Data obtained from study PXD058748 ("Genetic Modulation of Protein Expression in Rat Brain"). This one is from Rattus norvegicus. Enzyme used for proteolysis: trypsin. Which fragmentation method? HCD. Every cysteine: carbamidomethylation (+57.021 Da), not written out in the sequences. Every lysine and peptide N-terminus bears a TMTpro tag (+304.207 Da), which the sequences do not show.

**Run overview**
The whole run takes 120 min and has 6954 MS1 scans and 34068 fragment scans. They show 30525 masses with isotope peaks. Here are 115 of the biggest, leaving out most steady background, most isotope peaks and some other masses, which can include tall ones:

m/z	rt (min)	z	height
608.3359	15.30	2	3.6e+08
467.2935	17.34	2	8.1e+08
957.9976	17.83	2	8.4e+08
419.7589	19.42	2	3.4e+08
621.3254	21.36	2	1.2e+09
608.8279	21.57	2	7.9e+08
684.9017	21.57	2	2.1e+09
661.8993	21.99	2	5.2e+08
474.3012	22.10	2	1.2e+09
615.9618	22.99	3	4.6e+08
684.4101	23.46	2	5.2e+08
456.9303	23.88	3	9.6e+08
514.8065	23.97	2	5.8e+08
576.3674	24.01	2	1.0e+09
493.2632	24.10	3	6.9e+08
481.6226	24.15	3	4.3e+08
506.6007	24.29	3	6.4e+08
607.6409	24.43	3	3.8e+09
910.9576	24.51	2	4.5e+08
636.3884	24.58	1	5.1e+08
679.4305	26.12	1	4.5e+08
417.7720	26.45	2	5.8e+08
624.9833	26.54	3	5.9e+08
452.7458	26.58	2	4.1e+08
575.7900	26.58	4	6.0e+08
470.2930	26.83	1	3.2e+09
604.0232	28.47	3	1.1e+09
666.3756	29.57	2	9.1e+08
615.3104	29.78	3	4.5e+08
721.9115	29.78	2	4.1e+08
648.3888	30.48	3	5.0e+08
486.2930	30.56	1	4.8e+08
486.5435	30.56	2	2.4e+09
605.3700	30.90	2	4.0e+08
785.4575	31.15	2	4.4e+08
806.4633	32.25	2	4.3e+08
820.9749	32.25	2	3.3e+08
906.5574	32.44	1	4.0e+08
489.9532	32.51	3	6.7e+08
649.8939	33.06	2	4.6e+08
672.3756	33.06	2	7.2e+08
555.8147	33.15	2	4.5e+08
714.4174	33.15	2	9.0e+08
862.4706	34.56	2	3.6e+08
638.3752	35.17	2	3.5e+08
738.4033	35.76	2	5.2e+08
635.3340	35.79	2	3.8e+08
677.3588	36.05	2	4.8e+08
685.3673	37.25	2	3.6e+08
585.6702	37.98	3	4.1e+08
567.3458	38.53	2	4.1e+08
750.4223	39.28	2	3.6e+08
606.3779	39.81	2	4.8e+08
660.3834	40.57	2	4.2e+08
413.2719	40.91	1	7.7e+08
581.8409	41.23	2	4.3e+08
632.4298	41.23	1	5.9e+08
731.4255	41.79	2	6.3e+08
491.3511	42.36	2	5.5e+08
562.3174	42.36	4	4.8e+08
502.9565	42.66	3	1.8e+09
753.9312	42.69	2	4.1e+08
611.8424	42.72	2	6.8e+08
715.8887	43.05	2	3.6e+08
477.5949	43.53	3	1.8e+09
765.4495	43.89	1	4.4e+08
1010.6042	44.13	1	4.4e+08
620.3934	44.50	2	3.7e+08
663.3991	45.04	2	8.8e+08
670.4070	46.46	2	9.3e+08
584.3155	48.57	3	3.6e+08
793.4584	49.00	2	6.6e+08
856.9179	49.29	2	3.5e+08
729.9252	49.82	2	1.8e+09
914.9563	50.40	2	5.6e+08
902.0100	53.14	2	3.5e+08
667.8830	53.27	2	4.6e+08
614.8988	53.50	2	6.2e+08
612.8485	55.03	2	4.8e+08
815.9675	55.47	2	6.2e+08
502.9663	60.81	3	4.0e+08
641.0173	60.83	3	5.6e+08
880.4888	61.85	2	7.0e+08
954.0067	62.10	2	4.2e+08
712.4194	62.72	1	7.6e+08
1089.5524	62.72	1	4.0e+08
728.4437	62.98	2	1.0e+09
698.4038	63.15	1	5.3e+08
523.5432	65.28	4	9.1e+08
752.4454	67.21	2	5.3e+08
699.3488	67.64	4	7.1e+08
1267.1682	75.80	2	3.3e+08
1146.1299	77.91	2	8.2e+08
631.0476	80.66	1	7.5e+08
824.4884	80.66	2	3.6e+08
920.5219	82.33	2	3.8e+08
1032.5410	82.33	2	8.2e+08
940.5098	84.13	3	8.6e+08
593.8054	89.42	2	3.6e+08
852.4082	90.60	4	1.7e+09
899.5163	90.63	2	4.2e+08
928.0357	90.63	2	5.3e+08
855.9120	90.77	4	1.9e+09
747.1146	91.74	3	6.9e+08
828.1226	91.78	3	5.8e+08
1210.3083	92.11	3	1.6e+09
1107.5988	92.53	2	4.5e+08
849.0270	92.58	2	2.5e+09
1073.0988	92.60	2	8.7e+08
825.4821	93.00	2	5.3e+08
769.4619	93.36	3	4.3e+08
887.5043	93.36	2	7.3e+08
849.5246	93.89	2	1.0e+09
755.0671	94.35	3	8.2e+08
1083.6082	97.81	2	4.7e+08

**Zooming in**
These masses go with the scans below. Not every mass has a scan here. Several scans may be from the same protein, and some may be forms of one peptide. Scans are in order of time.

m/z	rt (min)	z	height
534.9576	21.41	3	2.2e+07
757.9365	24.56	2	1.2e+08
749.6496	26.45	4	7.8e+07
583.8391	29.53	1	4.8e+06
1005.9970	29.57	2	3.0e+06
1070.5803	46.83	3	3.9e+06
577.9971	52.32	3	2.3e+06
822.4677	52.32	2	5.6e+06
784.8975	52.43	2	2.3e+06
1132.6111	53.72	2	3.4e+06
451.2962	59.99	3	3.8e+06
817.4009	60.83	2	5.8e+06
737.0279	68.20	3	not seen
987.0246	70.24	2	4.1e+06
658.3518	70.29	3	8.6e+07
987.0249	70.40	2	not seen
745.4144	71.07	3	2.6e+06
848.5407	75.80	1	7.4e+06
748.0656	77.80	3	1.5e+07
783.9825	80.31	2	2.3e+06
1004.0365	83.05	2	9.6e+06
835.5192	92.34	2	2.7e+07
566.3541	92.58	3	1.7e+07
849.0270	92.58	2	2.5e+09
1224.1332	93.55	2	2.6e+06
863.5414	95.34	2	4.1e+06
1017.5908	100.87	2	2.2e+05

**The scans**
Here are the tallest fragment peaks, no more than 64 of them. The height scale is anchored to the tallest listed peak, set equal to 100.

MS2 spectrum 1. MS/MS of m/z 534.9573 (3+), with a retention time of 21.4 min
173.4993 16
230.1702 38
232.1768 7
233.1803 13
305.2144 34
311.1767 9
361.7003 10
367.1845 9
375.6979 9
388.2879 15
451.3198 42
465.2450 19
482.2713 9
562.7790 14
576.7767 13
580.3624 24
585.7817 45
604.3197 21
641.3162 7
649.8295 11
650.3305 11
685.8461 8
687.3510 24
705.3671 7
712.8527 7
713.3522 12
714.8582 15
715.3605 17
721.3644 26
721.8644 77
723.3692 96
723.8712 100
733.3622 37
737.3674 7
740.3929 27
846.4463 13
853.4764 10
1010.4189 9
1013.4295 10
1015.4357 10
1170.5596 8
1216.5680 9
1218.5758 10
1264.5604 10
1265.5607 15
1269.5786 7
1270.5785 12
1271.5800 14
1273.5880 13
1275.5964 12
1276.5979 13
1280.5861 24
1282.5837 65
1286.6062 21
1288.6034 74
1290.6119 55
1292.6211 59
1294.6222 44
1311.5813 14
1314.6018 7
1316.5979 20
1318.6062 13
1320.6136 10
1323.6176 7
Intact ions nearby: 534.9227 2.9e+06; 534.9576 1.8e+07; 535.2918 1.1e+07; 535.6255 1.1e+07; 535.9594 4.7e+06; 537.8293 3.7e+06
Possible peptides: {"CRELCEK": "99%"}
Source protein: Stress-induced-phosphoprotein 1 (Stip1, O35814)
Peak identities: 723.3692 is y3-17; 451.3198 is y1; 733.3622 is b3-17; 305.2144 is tag ion; 740.3929 is y3; 580.3624 is y2; 604.3197 is b2-17; 465.2450 is b1; 846.4463 is b4-17; 576.7767 is b6^2+; 853.4764 is y4; 375.6979 is b3^2+; 367.1845 is b3-17^2+; 311.1767 is b2^2+

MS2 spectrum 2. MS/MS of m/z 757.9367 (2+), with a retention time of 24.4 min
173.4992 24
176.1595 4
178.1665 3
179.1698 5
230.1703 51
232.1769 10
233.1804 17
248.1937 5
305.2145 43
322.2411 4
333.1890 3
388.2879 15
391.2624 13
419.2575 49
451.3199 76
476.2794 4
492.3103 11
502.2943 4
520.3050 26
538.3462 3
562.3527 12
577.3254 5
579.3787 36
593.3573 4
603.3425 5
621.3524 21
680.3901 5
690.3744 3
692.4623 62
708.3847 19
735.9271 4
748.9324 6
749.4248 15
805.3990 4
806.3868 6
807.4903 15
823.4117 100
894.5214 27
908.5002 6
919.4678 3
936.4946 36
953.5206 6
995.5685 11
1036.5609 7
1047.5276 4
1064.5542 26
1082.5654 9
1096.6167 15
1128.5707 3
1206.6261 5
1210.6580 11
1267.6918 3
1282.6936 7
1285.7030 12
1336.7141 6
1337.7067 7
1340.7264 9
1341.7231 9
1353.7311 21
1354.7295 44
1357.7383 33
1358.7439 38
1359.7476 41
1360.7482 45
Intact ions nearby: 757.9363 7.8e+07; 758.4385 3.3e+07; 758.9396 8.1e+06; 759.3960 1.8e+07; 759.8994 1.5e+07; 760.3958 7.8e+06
Possible peptides: {"NTTSDLQK": "99%"}
Source protein: Hepatoma-derived growth factor-related protein 3 (Hdgfl3, Q923W4)
Peak identities: 823.4117 is b5; 451.3199 is y1; 692.4623 is y3; 419.2575 is b1; 305.2145 is tag ion; 579.3787 is y2; 936.4946 is b6; 894.5214 is y5; 520.3050 is b2; 1064.5542 is b7; 621.3524 is b3; 708.3847 is b4; 807.4903 is y4; 1096.6167 is y7; 749.4248 is prec-17^2+; 391.2624 is a1; 562.3527 is y2-17; 995.5685 is y6; 492.3103 is a2; 1036.5609 is a7; 748.9324 is prec-18^2+; 908.5002 is a6; 806.3868 is b5-17; 603.3425 is b3-18; 680.3901 is a4; 1047.5276 is b7-17; 502.2943 is b2-18; 593.3573 is a3; 805.3990 is b5-18; 690.3744 is b4-18; 919.4678 is b6-17

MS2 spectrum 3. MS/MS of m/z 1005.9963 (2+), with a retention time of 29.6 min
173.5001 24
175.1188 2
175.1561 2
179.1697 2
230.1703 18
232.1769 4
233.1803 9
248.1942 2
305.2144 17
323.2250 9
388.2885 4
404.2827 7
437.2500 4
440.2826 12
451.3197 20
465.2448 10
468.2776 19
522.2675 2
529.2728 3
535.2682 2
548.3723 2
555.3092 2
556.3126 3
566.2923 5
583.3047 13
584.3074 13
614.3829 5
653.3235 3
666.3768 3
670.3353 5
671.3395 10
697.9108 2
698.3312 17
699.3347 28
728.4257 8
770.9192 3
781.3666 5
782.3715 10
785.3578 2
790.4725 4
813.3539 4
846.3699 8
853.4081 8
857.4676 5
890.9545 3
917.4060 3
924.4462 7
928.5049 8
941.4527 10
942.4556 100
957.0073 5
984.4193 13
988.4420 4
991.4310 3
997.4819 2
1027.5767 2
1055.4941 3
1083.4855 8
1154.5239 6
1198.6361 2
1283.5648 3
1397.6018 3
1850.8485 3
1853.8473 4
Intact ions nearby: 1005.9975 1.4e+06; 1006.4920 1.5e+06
Possible peptides: {"CTSCGNVAENYK": "99%"}
Source protein: NAD-dependent protein deacylase sirtuin-5, mitochondrial (Sirt5, Q68FX9)
Peak identities: 451.3197 is y1; 305.2144 is tag ion; 984.4193 is b6; 465.2448 is b1; 1083.4855 is b7; 728.4257 is y3; 928.5049 is y5; 1154.5239 is b8; 614.3829 is y2; 857.4676 is y4; 566.2923 is b2; 437.2500 is a1; 813.3539 is b4; 1283.5648 is b9; 1055.4941 is a7; 653.3235 is b3; 1397.6018 is b10; 785.3578 is a4; 1198.6361 is y8; 1027.5767 is y6; 997.4819 is prec-17^2+

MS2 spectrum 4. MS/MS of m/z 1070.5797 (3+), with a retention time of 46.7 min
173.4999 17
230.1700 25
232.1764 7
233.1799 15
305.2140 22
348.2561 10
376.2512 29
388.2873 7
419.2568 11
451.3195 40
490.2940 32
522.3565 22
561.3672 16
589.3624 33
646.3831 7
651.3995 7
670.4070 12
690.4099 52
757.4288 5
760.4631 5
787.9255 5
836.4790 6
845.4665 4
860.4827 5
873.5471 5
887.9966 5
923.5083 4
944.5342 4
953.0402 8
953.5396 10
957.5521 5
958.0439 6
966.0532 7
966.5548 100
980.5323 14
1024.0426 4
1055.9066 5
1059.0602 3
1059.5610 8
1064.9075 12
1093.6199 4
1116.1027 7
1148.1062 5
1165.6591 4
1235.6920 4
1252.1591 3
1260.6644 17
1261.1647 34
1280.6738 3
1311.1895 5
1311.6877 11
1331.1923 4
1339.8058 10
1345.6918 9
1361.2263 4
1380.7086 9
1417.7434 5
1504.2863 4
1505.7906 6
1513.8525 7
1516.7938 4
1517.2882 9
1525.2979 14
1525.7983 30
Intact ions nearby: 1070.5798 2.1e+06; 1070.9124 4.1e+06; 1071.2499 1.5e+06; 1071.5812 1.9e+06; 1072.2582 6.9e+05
Possible peptides: {"ANVTPQSSSELRPTTTAALGSGQEAK": "99%"}
Source protein: 1-phosphatidylinositol 4,5-bisphosphate phosphodiesterase beta-4 (Plcb4, Q9QW07)
Peak identities: 690.4099 is b4; 451.3195 is y1; 1261.1647 is y22^2+ M+1; 589.3624 is b3; 490.2940 is b2; 376.2512 is b1; 522.3565 is y2; 305.2140 is tag ion; 1260.6644 is y22^2+; 561.3672 is a3; 980.5323 is y7; 1064.9075 is prec-17^3+; 1311.6877 is y23^2+ M+1; 348.2561 is a1; 953.5396 is y16^2+ M+1; 1059.5610 is b18^2+ M+1; 953.0402 is y16^2+; 651.3995 is y3; 836.4790 is y5; 1311.1895 is y23^2+; 1148.1062 is y20^2+; 787.9255 is b12^2+; 1417.7434 is y25^2+; 1093.6199 is y8; 1235.6920 is y10; 923.5083 is y6; 944.5342 is y16-17^2+; 1252.1591 is y22-17^2+; 1059.0602 is b18^2+

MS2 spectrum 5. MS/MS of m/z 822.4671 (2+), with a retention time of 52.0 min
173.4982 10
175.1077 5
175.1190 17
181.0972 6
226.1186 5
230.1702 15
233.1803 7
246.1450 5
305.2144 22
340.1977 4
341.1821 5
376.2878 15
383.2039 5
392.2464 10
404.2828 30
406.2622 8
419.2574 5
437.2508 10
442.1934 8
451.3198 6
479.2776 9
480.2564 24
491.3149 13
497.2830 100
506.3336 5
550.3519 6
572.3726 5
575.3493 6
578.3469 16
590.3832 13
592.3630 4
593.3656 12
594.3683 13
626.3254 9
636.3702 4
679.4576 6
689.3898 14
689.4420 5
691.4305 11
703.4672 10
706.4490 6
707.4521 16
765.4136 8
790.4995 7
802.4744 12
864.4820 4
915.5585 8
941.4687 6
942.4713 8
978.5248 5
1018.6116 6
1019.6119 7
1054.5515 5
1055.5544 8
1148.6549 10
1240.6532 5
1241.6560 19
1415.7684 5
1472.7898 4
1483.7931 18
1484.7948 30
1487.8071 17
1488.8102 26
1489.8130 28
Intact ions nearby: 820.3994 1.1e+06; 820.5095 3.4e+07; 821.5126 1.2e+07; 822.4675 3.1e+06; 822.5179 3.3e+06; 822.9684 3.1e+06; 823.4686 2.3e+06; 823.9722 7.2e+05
Possible peptides: {"VSVISVEEPPQR": "99%"}
Source protein: Electron transfer flavoprotein subunit beta (Etfb, Q68FU3)
Peak identities: 497.2830 is y4; 404.2828 is b1; 480.2564 is y4-17; 305.2144 is tag ion; 175.1190 is y1; 376.2878 is a1; 491.3149 is b2; 590.3832 is b3; 703.4672 is b4; 626.3254 is y5; 1019.6119 is b7 M+1; 790.4995 is b5; 1018.6116 is b7; 941.4687 is y8; 572.3726 is b3-18; 1054.5515 is y9; 1240.6532 is y11; 383.2039 is y3-17

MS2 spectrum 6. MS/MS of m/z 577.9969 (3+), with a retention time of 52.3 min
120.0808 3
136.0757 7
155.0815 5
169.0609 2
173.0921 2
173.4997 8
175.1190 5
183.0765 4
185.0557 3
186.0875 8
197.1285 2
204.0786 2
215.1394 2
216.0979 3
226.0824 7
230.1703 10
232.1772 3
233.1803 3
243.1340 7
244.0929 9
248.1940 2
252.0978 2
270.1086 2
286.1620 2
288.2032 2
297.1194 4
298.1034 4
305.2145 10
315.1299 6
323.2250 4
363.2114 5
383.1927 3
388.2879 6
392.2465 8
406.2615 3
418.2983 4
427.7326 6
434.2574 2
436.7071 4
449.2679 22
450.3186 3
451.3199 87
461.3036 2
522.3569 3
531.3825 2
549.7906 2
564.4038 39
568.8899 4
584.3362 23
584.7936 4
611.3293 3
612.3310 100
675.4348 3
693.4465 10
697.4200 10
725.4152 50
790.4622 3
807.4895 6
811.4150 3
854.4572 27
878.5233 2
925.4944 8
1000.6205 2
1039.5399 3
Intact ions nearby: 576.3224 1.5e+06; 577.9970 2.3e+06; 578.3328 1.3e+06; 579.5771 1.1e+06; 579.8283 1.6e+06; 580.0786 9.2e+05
Possible peptides: {"SGYIEANELK": "99%"}
Source protein: Calretinin (Calb2, P47728)
Peak identities: 612.3310 is b3; 451.3199 is y1; 725.4152 is b4; 564.4038 is y2; 854.4572 is b5; 584.3362 is a3; 449.2679 is b2; 305.2145 is tag ion; 693.4465 is y3; 697.4200 is a4; 244.0929 is internal NE; 392.2465 is b1; 925.4944 is b6; 186.0875 is internal AN; 226.0824 is internal NE-18; 243.1340 is internal IE; 136.0757 is imm(Y); 315.1299 is internal EAN; 807.4895 is y4; 297.1194 is internal EAN-18; 216.0979 is internal NE-28; 1039.5399 is b7; 790.4622 is y4-17; 675.4348 is y3-18; 215.1394 is internal IE-28; 878.5233 is y5

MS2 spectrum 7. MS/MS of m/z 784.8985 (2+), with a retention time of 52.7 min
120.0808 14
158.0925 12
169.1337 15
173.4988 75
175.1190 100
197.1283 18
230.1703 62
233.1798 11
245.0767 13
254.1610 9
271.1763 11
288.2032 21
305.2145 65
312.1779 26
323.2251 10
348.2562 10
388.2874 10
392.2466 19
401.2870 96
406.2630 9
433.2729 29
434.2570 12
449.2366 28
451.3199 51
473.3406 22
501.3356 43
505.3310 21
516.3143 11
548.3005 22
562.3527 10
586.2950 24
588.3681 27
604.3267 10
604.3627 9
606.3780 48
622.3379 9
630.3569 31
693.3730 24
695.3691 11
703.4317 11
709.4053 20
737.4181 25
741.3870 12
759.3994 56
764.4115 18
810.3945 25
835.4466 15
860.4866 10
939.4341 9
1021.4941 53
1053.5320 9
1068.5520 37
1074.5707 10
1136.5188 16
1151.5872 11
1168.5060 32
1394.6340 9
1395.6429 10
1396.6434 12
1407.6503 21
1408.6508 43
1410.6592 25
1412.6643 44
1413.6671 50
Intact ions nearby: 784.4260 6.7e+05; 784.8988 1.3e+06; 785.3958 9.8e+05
Possible peptides: {"QDFDENDILR": "99%"}
Source protein: Eukaryotic translation initiation factor 5B (Eif5b, B2GUV7)
Peak identities: 175.1190 is y1; 401.2870 is y3; 305.2145 is tag ion; 759.3994 is y6; 1021.4941 is y8; 1168.5060 is b7; 630.3569 is y5; 433.2729 is b1; 810.3945 is b4; 548.3005 is b2; 288.2032 is y2; 1136.5188 is y9; 120.0808 is imm(F); 741.3870 is y6-18; 158.0925 is y1-17; 516.3143 is y4; 695.3691 is b3; 271.1763 is y2-17; 939.4341 is b5

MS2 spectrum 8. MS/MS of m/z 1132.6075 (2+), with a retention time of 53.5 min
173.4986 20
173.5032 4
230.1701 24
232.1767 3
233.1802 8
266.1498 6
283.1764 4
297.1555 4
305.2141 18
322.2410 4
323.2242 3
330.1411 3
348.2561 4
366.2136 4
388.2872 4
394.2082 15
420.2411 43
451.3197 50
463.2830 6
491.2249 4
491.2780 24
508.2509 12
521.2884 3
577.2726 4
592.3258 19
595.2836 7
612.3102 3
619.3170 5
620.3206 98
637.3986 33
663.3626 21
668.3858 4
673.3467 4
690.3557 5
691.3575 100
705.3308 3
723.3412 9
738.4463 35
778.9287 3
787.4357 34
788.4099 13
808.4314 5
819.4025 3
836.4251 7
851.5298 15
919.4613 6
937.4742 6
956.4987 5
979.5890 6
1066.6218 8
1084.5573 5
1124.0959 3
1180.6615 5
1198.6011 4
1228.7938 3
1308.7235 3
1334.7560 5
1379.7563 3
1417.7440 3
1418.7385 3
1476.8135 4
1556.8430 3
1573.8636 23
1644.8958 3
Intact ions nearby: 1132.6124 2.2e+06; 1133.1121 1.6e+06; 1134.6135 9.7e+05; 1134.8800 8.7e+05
Possible peptides: {"DAEAPPAQNSQLTWK": "99%"}
Source protein: Striatin-3 (Strn3, P58405)
Peak identities: 691.3575 is b4; 620.3206 is b3; 451.3197 is y1; 420.2411 is b1; 738.4463 is y3; 787.4357 is y11^2+; 637.3986 is y2; 491.2780 is b2; 1573.8636 is y11; 663.3626 is a4; 592.3258 is a3; 305.2141 is tag ion; 851.5298 is y4; 394.2082 is internal PPAQ; 788.4099 is b5; 508.2509 is internal PPAQN; 1066.6218 is y6; 595.2836 is internal PPAQNS; 979.5890 is y5; 463.2830 is a2; 266.1498 is internal APP; 1084.5573 is b8; 956.4987 is b7; 1180.6615 is y7; 297.1555 is internal PAQ; 673.3467 is b4-18; 1476.8135 is y10; 1198.6011 is b9; 1379.7563 is y9; 1644.8958 is y12; 1308.7235 is y8; 778.9287 is y11-17^2+; 1124.0959 is prec-17^2+; 1556.8430 is y11-17; 330.1411 is internal QNS

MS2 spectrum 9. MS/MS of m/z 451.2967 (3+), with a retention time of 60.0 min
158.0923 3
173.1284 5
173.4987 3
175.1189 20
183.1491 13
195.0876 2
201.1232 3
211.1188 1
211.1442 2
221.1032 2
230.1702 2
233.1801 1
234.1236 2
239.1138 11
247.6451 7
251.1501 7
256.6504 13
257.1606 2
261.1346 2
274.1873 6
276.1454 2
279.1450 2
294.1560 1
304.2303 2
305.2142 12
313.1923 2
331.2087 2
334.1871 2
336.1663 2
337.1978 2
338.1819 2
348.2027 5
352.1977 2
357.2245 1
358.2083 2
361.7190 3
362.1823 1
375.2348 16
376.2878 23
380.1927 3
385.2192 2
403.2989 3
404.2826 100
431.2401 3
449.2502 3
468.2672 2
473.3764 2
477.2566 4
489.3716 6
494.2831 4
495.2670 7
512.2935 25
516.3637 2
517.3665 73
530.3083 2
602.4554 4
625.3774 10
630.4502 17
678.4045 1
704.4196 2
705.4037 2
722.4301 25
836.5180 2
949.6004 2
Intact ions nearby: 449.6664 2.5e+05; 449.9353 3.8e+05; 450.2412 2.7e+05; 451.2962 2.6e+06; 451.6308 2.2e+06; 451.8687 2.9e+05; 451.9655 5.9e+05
Possible peptides: {"VLIPLHTVR": "99%"}
Source protein: Serine/threonine-protein phosphatase 2A 56 kDa regulatory subunit (Ppp2r5e, A0ABK0LBC2)
Peak identities: 404.2826 is b1; 517.3665 is b2; 512.2935 is y4; 722.4301 is y6; 376.2878 is a1; 175.1189 is y1; 630.4502 is b3; 375.2348 is y3; 183.1491 is internal IP-28; 256.6504 is y4^2+; 305.2142 is tag ion; 239.1138 is internal HT; 625.3774 is y5; 495.2670 is y4-17; 247.6451 is y4-18^2+; 251.1501 is internal LH; 489.3716 is a2; 274.1873 is y2; 173.1284 is internal TV-28; 348.2027 is internal PLH; 494.2831 is y4-18; 602.4554 is a3; 201.1232 is internal TV; 449.2502 is internal PLHT; 361.7190 is y6^2+; 158.0923 is y1-17; 352.1977 is internal LHT; 358.2083 is y3-17; 705.4037 is y6-17; 221.1032 is internal HT-18; 313.1923 is y5^2+; 211.1442 is internal IP; 257.1606 is y2-17; 334.1871 is internal LHT-18; 704.4196 is y6-18; 338.1819 is internal HTV; 211.1188 is internal HT-28; 357.2245 is y3-18

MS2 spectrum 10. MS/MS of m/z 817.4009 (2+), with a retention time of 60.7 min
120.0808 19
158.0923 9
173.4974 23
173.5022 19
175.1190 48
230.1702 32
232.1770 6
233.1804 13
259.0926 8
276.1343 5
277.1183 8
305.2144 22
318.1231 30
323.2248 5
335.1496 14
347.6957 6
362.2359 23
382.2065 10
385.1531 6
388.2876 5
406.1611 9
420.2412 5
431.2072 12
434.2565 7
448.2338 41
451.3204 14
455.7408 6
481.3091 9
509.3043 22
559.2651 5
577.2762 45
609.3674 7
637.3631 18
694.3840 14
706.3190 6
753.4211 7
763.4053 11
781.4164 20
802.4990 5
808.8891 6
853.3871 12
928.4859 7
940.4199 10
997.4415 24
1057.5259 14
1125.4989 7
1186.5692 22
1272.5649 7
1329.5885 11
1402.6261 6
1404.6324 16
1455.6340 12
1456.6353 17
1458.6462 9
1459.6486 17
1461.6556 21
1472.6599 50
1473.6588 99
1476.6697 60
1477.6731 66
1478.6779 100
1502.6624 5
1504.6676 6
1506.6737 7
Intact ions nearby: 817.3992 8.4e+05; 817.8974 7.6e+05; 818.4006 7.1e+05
Possible peptides: {"GFQGSFEELCR": "99%"}
Source protein: Long-chain-fatty-acid--CoA ligase 1 (Acsl1, P18163)
Peak identities: 175.1190 is y1; 577.2762 is y4; 448.2338 is y3; 318.1231 is y2-17; 997.4415 is y8; 362.2359 is b1; 305.2144 is tag ion; 1186.5692 is b8; 509.3043 is b2; 781.4164 is b5; 120.0808 is imm(F); 637.3631 is b3; 1057.5259 is b7; 694.3840 is b4; 335.1496 is y2; 853.3871 is y6; 431.2072 is y3-17; 763.4053 is b5-18; 940.4199 is y7; 158.0923 is y1-17; 406.1611 is internal FEE; 481.3091 is a2; 928.4859 is b6; 1125.4989 is y9; 1272.5649 is y10; 609.3674 is a3; 753.4211 is a5; 706.3190 is y5; 808.8891 is prec-17^2+; 559.2651 is y4-18

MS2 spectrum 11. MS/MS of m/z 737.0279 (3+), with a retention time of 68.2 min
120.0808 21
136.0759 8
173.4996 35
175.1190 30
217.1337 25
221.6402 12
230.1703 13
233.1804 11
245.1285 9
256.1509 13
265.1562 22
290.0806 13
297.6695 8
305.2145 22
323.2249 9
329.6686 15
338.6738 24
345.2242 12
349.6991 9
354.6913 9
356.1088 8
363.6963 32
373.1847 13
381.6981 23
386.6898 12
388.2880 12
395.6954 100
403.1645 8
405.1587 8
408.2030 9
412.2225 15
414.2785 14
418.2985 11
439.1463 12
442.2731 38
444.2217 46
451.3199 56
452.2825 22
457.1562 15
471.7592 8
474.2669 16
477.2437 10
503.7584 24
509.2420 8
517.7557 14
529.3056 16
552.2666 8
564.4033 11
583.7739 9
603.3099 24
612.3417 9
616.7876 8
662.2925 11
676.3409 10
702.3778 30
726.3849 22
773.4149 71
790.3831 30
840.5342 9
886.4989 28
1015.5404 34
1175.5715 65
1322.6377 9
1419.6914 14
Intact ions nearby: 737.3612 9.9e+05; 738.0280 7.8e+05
Possible peptides: {"HSM[Oxidation]NPFCEIAVEEAVR": "99%"}
Source protein: Electron transfer flavoprotein subunit beta (Etfb, Q68FU3)
Peak identities: 395.6954 is b4^2+; 773.4149 is y7; 1175.5715 is y10; 444.2217 is b5^2+; 442.2731 is b1; 1015.5404 is y9; 175.1190 is y1; 790.3831 is b4; 702.3778 is y6; 886.4989 is y8; 217.1337 is internal PF-28; 338.6738 is b3^2+; 603.3099 is y5; 726.3849 is b4-64; 265.1562 is b2^2+; 305.2145 is tag ion; 120.0808 is imm(F); 474.2669 is y4; 529.3056 is b2; 329.6686 is b3-18^2+; 517.7557 is b6^2+; 1419.6914 is y12; 414.2785 is a1; 256.1509 is b2-18^2+; 290.0806 is internal CE; 345.2242 is y3; 221.6402 is b1^2+; 386.6898 is b4-18^2+; 662.2925 is b8^2+; 676.3409 is b3; 245.1285 is internal PF; 1322.6377 is y11; 612.3417 is b3-64; 403.1645 is internal CEI; 405.1587 is internal PFC; 509.2420 is b6-17^2+

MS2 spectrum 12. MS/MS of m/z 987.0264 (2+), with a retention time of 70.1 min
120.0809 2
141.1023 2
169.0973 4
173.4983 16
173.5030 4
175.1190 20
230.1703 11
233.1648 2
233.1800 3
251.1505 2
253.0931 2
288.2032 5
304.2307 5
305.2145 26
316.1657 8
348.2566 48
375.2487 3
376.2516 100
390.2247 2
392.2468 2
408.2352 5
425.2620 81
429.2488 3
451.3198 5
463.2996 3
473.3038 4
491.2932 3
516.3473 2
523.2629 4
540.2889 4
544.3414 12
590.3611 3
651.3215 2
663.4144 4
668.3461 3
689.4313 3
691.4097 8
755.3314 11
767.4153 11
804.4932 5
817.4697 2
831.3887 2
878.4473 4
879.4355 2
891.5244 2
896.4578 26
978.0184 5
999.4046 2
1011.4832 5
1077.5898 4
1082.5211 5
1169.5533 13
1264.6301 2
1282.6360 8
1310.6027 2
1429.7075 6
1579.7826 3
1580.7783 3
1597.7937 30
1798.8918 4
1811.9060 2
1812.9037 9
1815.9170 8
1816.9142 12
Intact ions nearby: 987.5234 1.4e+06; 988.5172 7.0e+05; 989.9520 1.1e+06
Possible peptides: {"APAFLSADEVQDHLR": "99%"}
Source protein: Ketimine reductase mu-crystallin (Crym, Q9QYU4)
Peak identities: 376.2516 is b1; 425.2620 is y3; 348.2566 is a1; 1597.7937 is y14; 305.2145 is tag ion; 896.4578 is y7; 175.1190 is y1; 1169.5533 is y10; 544.3414 is b3; 767.4153 is y6; 691.4097 is b4; 1282.6360 is y11; 316.1657 is internal PAF; 1429.7075 is y12; 408.2352 is y3-17; 1011.4832 is y8; 288.2032 is y2; 978.0184 is prec-18^2+; 1082.5211 is y9; 804.4932 is b5; 1077.5898 is b8; 540.2889 is y4; 663.4144 is a4; 169.0973 is internal PA; 878.4473 is y7-18; 473.3038 is b2; 523.2629 is y4-17; 1580.7783 is y14-17; 1579.7826 is y14-18; 668.3461 is y5; 429.2488 is internal PAFL; 120.0809 is imm(F); 516.3473 is a3; 141.1023 is internal PA-28; 251.1505 is internal HL; 891.5244 is b6; 253.0931 is internal DH; 651.3215 is y5-17; 1264.6301 is y11-18; 879.4355 is y7-17

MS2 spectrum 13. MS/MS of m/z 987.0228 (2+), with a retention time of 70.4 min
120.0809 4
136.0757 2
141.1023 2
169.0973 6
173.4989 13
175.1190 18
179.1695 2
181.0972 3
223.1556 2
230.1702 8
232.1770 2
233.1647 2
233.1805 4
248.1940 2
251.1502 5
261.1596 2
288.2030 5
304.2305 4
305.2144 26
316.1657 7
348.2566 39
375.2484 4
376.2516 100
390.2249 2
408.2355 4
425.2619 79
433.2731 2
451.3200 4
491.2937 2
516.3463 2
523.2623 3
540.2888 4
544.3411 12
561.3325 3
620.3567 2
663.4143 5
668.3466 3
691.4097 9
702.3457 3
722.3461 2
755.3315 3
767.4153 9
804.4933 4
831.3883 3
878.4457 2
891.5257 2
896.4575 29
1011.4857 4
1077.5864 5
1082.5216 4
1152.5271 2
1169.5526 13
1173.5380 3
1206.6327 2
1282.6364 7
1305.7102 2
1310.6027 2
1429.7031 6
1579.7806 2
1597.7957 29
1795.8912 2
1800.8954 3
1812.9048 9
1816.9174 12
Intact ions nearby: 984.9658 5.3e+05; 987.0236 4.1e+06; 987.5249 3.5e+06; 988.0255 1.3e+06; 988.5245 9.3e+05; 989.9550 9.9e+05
Same precursor as scan 12 and at about the same time. The peaks in common include scan 12's y6, y7, y8, y9, y10, y11, y12 and y14.
Possible peptides: {"APAFLSADEVQDHLR": "99%"}
Source protein: Ketimine reductase mu-crystallin (Crym, Q9QYU4)
Peak identities: 376.2516 is b1; 425.2619 is y3; 348.2566 is a1; 1597.7957 is y14; 896.4575 is y7; 305.2144 is tag ion; 175.1190 is y1; 1169.5526 is y10; 544.3411 is b3; 767.4153 is y6; 691.4097 is b4; 1282.6364 is y11; 316.1657 is internal PAF; 169.0973 is internal PA; 1429.7031 is y12; 251.1502 is internal HL; 288.2030 is y2; 1077.5864 is b8; 663.4143 is a4; 1082.5216 is y9; 408.2355 is y3-17; 804.4933 is b5; 540.2888 is y4; 120.0809 is imm(F); 1011.4857 is y8; 668.3466 is y5; 523.2623 is y4-17; 1579.7806 is y14-18; 1206.6327 is b9; 1152.5271 is y10-17; 141.1023 is internal PA-28; 878.4457 is y7-18; 516.3463 is a3; 233.1647 is internal FL-28; 891.5257 is b6; 261.1596 is internal FL; 223.1556 is internal HL-28; 1305.7102 is b10

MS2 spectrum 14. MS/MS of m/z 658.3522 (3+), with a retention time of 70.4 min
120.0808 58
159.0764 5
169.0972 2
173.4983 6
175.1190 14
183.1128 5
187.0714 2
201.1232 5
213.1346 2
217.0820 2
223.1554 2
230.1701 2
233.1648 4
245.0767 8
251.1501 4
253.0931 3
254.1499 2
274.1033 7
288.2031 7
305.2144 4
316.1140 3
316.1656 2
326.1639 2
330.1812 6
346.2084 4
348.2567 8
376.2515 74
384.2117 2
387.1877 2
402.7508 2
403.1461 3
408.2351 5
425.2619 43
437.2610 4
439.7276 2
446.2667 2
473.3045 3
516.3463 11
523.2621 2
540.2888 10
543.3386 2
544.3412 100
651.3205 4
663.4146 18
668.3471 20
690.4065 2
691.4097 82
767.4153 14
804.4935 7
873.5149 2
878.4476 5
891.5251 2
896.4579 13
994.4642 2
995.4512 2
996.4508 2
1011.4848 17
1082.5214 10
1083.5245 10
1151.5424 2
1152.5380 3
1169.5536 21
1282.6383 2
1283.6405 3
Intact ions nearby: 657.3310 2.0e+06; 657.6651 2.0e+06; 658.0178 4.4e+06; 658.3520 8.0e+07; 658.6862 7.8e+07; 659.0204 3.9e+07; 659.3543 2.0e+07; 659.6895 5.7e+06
The same neutral mass as scan 12, at another charge and at about the same time. The peaks in common include scan 12's y4, y5, y6, y7, y8, y9, y10 and y11.
Possible peptides: {"APAFLSADEVQDHLR": "99%"}
Source protein: Ketimine reductase mu-crystallin (Crym, Q9QYU4)
Peak identities: 544.3412 is b3; 691.4097 is b4; 376.2515 is b1; 120.0808 is imm(F); 425.2619 is y3; 1169.5536 is y10; 668.3471 is y5; 663.4146 is a4; 1011.4848 is y8; 175.1190 is y1; 767.4153 is y6; 896.4579 is y7; 516.3463 is a3; 1083.5245 is y9 M+1; 1082.5214 is y9; 540.2888 is y4; 245.0767 is internal DE; 348.2567 is a1; 288.2031 is y2; 274.1033 is internal SAD; 804.4935 is b5; 408.2351 is y3-17; 159.0764 is internal SA; 878.4476 is y7-18; 201.1232 is internal LS; 183.1128 is internal LS-18; 305.2144 is tag ion; 251.1501 is internal HL; 651.3205 is y5-17; 473.3045 is b2; 1152.5380 is y10-17; 316.1140 is internal ADE; 253.0931 is internal DH; 403.1461 is internal SADE; 1283.6405 is y11 M+1; 384.2117 is y6^2+; 387.1877 is internal LSAD; 326.1639 is y5-17^2+; 994.4642 is y8-17; 873.5149 is b6-18; 1282.6383 is y11; 316.1656 is internal PAF; 169.0972 is internal PA; 439.7276 is y7-18^2+; 187.0714 is internal AD; 213.1346 is y3^2+; 891.5251 is b6; 217.0820 is internal DE-28; 523.2621 is y4-17; 1151.5424 is y10-18; 223.1554 is internal HL-28

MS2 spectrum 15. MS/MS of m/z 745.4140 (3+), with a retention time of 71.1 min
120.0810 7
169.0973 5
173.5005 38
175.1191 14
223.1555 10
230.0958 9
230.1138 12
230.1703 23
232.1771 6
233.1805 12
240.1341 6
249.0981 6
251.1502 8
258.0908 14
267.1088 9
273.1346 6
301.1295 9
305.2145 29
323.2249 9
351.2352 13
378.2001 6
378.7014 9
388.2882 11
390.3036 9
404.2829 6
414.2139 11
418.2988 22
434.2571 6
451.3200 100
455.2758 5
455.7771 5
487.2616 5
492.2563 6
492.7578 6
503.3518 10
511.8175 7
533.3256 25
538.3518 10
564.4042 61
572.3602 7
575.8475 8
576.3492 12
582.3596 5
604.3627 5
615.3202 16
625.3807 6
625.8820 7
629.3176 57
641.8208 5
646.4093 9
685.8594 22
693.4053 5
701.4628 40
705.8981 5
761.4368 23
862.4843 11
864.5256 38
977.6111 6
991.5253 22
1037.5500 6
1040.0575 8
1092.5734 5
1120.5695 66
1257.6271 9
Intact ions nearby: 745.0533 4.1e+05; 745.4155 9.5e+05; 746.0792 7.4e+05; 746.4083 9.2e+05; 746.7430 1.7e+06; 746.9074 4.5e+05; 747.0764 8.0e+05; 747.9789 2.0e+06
Possible peptides: {"IDLDTEEHIYHLK": "99%"}
Source protein: Oxysterol-binding protein (Osbpl3, D3ZHZ3)
Peak identities: 451.3200 is y1; 1120.5695 is b7; 564.4042 is y2; 629.3176 is b8^2+; 701.4628 is y3; 864.5256 is y4; 305.2145 is tag ion; 533.3256 is b2; 761.4368 is b4; 991.5253 is b6; 418.2988 is b1; 685.8594 is b9^2+; 351.2352 is y3^2+; 862.4843 is b5; 414.2139 is internal HIY; 223.1555 is internal HI-28; 301.1295 is internal YH; 390.3036 is a1; 267.1088 is internal EH; 646.4093 is b3; 1257.6271 is b8; 251.1502 is internal HI; 273.1346 is internal YH-28; 977.6111 is y5; 249.0981 is internal EH-18; 1092.5734 is a7

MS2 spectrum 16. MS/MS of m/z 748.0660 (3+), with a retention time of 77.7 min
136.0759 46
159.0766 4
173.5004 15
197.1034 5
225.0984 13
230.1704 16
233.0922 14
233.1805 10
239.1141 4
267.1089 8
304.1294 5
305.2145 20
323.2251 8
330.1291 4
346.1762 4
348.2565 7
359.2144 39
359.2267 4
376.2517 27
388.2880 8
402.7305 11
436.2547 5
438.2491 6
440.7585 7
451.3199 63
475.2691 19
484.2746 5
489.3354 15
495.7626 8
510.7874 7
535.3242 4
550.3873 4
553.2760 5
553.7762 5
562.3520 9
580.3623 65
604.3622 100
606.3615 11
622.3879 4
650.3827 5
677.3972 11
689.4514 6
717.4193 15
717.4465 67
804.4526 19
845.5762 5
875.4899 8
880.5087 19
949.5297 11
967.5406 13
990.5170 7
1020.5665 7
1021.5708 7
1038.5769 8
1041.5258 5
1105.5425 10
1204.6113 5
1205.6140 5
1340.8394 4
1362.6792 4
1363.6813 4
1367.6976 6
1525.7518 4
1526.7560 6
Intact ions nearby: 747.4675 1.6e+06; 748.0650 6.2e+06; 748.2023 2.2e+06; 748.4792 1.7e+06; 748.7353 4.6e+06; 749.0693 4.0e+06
Possible peptides: {"ALDIYSAVDDASHEK": "99%"}
Source protein: Cocaine- and amphetamine-regulated transcript protein (Cartpt, P49192)
Peak identities: 604.3622 is b3; 717.4465 is b4; 580.3623 is y2; 451.3199 is y1; 136.0759 is imm(Y); 359.2144 is y3^2+; 376.2517 is b1; 305.2145 is tag ion; 880.5087 is b5; 804.4526 is y4; 717.4193 is y3; 489.3354 is b2; 225.0984 is internal SH; 967.5406 is b6; 402.7305 is y4^2+; 949.5297 is b6-18; 1105.5425 is y7; 562.3520 is y2-18; 267.1089 is internal HE; 495.7626 is y6^2+; 1038.5769 is b7; 875.4899 is y5; 1021.5708 is b7-18 M+1; 348.2565 is a1; 990.5170 is y6; 1020.5665 is b7-18; 438.2491 is y5^2+; 1367.6976 is b10; 689.4514 is a4; 553.7762 is y7^2+ M+1; 197.1034 is internal SH-28; 553.2760 is y7^2+; 1205.6140 is y8 M+1; 1204.6113 is y8; 159.0766 is internal SA; 330.1291 is internal VDD; 1363.6813 is y10 M+1; 1362.6792 is y10; 239.1141 is internal HE-28

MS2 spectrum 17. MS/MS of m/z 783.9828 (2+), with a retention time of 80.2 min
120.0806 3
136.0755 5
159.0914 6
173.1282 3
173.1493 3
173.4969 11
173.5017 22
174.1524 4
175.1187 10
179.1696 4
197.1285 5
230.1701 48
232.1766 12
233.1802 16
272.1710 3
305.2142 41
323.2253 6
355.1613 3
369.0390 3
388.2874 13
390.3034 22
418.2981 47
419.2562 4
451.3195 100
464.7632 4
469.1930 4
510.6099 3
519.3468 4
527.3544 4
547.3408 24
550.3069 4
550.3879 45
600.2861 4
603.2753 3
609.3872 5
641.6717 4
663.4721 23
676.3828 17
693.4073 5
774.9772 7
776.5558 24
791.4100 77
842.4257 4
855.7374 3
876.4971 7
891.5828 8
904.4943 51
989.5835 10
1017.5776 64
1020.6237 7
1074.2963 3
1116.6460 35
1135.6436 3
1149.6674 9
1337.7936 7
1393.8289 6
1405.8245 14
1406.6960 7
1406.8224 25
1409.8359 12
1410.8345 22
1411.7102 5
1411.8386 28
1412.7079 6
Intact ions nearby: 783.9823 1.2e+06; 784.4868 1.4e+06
Possible peptides: {"LEEDLLVK": "99%"}
Source protein: A-kinase anchoring protein 9 (Akap9, A0A0G2K548)
Peak identities: 451.3195 is y1; 791.4100 is b4; 1017.5776 is b6; 904.4943 is b5; 418.2981 is b1; 550.3879 is y2; 305.2142 is tag ion; 1116.6460 is b7; 547.3408 is b2; 776.5558 is y4; 663.4721 is y3; 390.3034 is a1; 676.3828 is b3; 989.5835 is a6; 1149.6674 is y7; 891.5828 is y5; 774.9772 is prec-18^2+; 1020.6237 is y6; 876.4971 is a5; 519.3468 is a2

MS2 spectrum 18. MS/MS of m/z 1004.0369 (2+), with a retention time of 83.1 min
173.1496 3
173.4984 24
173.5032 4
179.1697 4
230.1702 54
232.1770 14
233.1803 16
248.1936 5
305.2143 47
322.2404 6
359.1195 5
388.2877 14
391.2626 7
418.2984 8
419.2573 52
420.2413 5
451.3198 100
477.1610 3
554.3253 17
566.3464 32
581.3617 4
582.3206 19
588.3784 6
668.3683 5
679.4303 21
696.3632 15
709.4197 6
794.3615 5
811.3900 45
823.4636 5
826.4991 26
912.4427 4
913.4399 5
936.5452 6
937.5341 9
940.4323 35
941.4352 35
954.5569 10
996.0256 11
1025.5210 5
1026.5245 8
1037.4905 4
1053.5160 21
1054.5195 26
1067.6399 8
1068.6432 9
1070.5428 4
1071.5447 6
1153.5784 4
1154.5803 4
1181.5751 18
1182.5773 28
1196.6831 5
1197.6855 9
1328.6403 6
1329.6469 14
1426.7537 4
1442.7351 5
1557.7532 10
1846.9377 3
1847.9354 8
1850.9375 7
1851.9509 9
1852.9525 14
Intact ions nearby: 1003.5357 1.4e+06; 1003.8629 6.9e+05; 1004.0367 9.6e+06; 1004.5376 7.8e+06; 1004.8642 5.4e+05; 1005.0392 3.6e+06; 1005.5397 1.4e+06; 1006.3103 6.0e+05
Possible peptides: {"NYNDELQFLDK": "99%"}
Source protein: RNA-splicing ligase RtcB homolog (Rtcb, Q6AYT3)
Peak identities: 451.3198 is y1; 419.2573 is b1; 305.2143 is tag ion; 811.3900 is b4; 941.4352 is b5 M+1; 940.4323 is b5; 566.3464 is y2; 1054.5195 is b6 M+1; 826.4991 is y4; 1053.5160 is b6; 679.4303 is y3; 582.3206 is b2; 1181.5751 is b7; 554.3253 is a2; 696.3632 is b3; 954.5569 is y5; 1068.6432 is y6 M+1; 937.5341 is y5-17; 1067.6399 is y6; 391.2626 is a1; 936.5452 is y5-18; 1328.6403 is b8; 359.1195 is internal NDE; 668.3683 is a3; 794.3615 is b4-17; 1025.5210 is a6; 1196.6831 is y7; 1154.5803 is a7 M+1; 1153.5784 is a7; 912.4427 is a5

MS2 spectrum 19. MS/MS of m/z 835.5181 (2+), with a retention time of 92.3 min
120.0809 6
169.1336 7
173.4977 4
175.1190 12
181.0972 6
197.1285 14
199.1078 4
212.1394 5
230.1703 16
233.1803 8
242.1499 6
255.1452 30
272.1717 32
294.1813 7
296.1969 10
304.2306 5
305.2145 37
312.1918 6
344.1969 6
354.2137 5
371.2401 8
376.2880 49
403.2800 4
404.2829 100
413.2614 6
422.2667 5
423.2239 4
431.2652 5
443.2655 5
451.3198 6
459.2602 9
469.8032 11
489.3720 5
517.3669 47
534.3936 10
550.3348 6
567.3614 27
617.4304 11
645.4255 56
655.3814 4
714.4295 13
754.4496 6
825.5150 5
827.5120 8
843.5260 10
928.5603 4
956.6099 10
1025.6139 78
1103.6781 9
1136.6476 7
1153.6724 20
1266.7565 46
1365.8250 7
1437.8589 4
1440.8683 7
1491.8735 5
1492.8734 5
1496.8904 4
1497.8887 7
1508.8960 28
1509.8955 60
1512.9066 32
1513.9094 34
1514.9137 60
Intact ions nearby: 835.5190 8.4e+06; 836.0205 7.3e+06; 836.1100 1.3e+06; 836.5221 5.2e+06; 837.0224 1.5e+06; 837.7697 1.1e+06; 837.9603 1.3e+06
Possible peptides: {"VLQPTIFPVVPR": "99%"}
Source protein: Long-chain-fatty-acid--CoA ligase 1 (Acsl1, P18163)
Peak identities: 404.2829 is b1; 1025.6139 is y9; 645.4255 is b3; 376.2880 is a1; 517.3669 is b2; 1266.7565 is y11; 305.2145 is tag ion; 272.1717 is y2; 255.1452 is y2-17; 567.3614 is y5; 1153.6724 is y10; 197.1285 is internal PV; 714.4295 is y6; 175.1190 is y1; 617.4304 is a3; 956.6099 is b6; 296.1969 is internal PVV; 843.5260 is b5; 1103.6781 is b7; 459.2602 is internal PTIF; 371.2401 is y3; 827.5120 is y7; 169.1336 is internal PV-28; 294.1813 is internal PTI-18; 1136.6476 is y10-17; 120.0809 is imm(F); 312.1918 is internal PTI; 181.0972 is internal PT-18; 344.1969 is internal FPV; 242.1499 is internal LQ; 550.3348 is y5-17; 489.3720 is a2; 825.5150 is b5-18; 354.2137 is y3-17; 443.2655 is internal FPVV; 199.1078 is internal PT; 928.5603 is y8; 655.3814 is internal PTIFPV

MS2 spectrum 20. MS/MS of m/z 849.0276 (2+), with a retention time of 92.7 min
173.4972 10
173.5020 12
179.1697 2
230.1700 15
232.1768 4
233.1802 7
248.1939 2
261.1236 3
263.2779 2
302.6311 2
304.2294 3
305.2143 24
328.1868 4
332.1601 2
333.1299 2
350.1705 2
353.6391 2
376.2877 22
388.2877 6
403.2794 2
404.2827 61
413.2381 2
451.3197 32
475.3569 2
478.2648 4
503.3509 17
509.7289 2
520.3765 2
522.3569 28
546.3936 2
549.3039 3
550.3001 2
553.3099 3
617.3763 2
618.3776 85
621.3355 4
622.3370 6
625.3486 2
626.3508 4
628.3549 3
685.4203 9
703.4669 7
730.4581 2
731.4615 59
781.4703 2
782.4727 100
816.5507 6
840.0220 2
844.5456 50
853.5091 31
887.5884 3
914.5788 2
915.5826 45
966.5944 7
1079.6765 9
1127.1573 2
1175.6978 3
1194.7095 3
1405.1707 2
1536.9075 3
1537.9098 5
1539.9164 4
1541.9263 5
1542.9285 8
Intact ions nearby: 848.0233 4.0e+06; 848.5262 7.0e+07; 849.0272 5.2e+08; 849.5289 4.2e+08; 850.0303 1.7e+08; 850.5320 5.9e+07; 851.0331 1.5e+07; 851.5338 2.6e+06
Possible peptides: {"VVDLLAPYAK": "99%"}
Source protein: ATP synthase F(1) complex catalytic subunit beta, mitochondrial (Atp5f1b, P10719)
Peak identities: 782.4727 is y4; 618.3776 is b3; 404.2827 is b1; 731.4615 is b4; 844.5456 is b5; 915.5826 is b6; 451.3197 is y1; 853.5091 is y5; 522.3569 is y2; 305.2143 is tag ion; 376.2877 is a1; 503.3509 is b2; 685.4203 is y3; 1079.6765 is y7; 966.5944 is y6; 703.4669 is a4; 816.5507 is a5; 328.1868 is internal VDL; 1175.6978 is b8; 261.1236 is internal PY; 1194.7095 is y8; 887.5884 is a6; 332.1601 is internal APY; 475.3569 is a2; 840.0220 is prec-18^2+; 413.2381 is internal DLLA

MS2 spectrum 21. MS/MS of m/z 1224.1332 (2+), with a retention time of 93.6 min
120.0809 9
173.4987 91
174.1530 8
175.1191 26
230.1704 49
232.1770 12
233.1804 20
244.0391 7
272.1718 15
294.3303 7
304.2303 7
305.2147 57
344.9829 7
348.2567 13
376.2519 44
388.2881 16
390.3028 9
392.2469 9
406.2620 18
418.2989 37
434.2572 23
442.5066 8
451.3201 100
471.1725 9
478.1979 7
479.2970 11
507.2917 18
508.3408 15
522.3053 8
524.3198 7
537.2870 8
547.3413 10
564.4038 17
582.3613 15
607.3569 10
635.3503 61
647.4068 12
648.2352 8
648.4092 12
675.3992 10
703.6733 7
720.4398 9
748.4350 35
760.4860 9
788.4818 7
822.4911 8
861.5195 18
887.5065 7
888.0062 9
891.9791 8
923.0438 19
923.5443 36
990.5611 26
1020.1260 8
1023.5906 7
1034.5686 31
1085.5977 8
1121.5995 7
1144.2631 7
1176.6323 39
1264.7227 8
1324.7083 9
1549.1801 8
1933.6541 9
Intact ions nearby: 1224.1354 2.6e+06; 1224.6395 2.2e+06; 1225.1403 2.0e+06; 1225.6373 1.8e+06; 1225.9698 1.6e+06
Possible peptides: {"AMQIIEMYEPDEELK": "99%"}
Source protein: 1-phosphatidylinositol 4,5-bisphosphate phosphodiesterase beta-4 (Plcb4, Q9QW07)
Peak identities: 451.3201 is y1; 635.3503 is b3; 305.2147 is tag ion; 376.2519 is b1; 748.4350 is b4; 1034.5686 is y6; 990.5611 is b6; 861.5195 is b5; 507.2917 is b2; 564.4038 is y2; 348.2567 is a1; 479.2970 is a2; 607.3569 is a3; 471.1725 is internal EPDE; 720.4398 is a4; 822.4911 is y4; 1121.5995 is b7

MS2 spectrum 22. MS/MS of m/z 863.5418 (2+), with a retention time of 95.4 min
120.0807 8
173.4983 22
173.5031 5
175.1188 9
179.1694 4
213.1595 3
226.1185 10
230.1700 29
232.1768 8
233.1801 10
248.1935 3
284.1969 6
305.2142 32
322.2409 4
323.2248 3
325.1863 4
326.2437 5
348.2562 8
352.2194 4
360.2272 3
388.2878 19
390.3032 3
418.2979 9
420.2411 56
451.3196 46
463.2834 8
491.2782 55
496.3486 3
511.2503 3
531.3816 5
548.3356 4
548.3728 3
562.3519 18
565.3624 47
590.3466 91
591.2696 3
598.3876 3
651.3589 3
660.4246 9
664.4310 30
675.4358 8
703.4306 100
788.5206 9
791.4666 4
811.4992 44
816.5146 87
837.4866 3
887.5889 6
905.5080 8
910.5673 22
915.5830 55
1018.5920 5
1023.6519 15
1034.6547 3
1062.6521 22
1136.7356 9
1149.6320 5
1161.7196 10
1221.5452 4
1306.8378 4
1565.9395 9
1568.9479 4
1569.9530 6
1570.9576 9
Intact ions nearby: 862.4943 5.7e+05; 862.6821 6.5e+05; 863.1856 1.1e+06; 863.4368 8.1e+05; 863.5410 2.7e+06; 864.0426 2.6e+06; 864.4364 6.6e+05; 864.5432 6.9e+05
Possible peptides: {"DAVLLVFVNK": "99%"}
Source protein: ADP-ribosylation factor 2 (Arf2, P84082)
Peak identities: 703.4306 is b4; 590.3466 is b3; 816.5146 is b5; 420.2411 is b1; 915.5830 is b6; 491.2782 is b2; 565.3624 is y2; 451.3196 is y1; 811.4992 is y4; 305.2142 is tag ion; 664.4310 is y3; 910.5673 is y5; 1062.6521 is b7; 562.3519 is a3; 1023.6519 is y6; 1161.7196 is b8; 788.5206 is a5; 1136.7356 is y7; 463.2834 is a2; 120.0807 is imm(F); 675.4358 is a4; 887.5889 is a6; 284.1969 is internal AVL; 326.2437 is internal VLL; 1306.8378 is y9; 548.3356 is y2-17; 1034.6547 is a7; 213.1595 is internal VL; 360.2272 is internal LVF

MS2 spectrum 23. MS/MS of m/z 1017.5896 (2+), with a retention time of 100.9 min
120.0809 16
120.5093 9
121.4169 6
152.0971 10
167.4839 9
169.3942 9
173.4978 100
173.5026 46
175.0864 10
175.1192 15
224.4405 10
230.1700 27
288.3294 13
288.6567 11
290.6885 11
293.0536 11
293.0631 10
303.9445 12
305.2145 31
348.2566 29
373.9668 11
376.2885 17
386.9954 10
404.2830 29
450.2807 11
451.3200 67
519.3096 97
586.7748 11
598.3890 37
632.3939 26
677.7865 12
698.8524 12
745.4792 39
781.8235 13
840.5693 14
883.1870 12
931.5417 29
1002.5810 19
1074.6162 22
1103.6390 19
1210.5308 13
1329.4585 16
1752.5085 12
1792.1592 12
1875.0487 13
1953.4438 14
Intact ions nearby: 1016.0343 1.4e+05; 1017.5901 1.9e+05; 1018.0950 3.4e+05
Possible peptides: {"VDIIADAAYSIFK": "99%"}
Source protein: Hydroxysteroid dehydrogenase-like protein 2 (Hsdl2, Q4V8F9)
Peak identities: 519.3096 is b2; 451.3200 is y1; 745.4792 is b4; 598.3890 is y2; 305.2145 is tag ion; 404.2830 is b1; 931.5417 is b6; 632.3939 is b3; 1103.6390 is y7; 1002.5810 is b7; 376.2885 is a1; 120.0809 is imm(F)

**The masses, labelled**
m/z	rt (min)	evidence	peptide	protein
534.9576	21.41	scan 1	CRELCEK	Stip1
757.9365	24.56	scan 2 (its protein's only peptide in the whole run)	NTTSDLQK	Hdgfl3 (rests on one peptide)
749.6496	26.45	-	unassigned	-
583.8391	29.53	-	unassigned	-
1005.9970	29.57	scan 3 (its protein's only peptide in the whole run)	CTSCGNVAENYK	Sirt5 (rests on one peptide)
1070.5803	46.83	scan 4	ANVTPQSSSELRPTTTAALGSGQEAK	Plcb4
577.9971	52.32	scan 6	SGYIEANELK	Calb2
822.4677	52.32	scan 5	VSVISVEEPPQR	Etfb
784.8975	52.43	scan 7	QDFDENDILR	Eif5b
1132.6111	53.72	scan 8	DAEAPPAQNSQLTWK	Strn3
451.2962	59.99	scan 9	VLIPLHTVR	Ppp2r5e
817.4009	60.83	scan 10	GFQGSFEELCR	Acsl1
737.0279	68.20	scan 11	HSM[Oxidation]NPFCEIAVEEAVR	Etfb
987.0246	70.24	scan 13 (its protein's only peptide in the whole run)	APAFLSADEVQDHLR	Crym (rests on one peptide)
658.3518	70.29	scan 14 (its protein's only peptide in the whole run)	APAFLSADEVQDHLR	Crym (rests on one peptide)
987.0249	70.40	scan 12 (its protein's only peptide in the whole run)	APAFLSADEVQDHLR	Crym (rests on one peptide)
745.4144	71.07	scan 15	IDLDTEEHIYHLK	Osbpl3
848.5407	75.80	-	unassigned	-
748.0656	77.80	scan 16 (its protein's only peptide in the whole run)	ALDIYSAVDDASHEK	Cartpt (rests on one peptide)
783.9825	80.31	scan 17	LEEDLLVK	Akap9
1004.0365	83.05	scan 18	NYNDELQFLDK	Rtcb
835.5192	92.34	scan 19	VLQPTIFPVVPR	Acsl1
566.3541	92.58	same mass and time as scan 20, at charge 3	VVDLLAPYAK	Atp5f1b
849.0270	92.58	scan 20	VVDLLAPYAK	Atp5f1b
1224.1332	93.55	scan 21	AMQIIEMYEPDEELK	Plcb4
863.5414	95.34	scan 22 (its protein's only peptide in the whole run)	DAVLLVFVNK	Arf2 (rests on one peptide)
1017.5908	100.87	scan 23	VDIIADAAYSIFK	Hsdl2

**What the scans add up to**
- Scans 4 and 21: 2 peptides of 1-phosphatidylinositol 4,5-bisphosphate phosphodiesterase beta-4 (Plcb4, Q9QW07). These scans cover residues 268-282 and 883-908 of its 1175 residues.
- Scans 5 and 11: 2 peptides of Electron transfer flavoprotein subunit beta (Etfb, Q68FU3). These scans cover residues 36-51 and 222-233 of its 255 residues.
- Scans 10 and 19: 2 peptides of Long-chain-fatty-acid--CoA ligase 1 (Acsl1, P18163). These scans cover residues 358-369 and 617-627 of its 699 residues.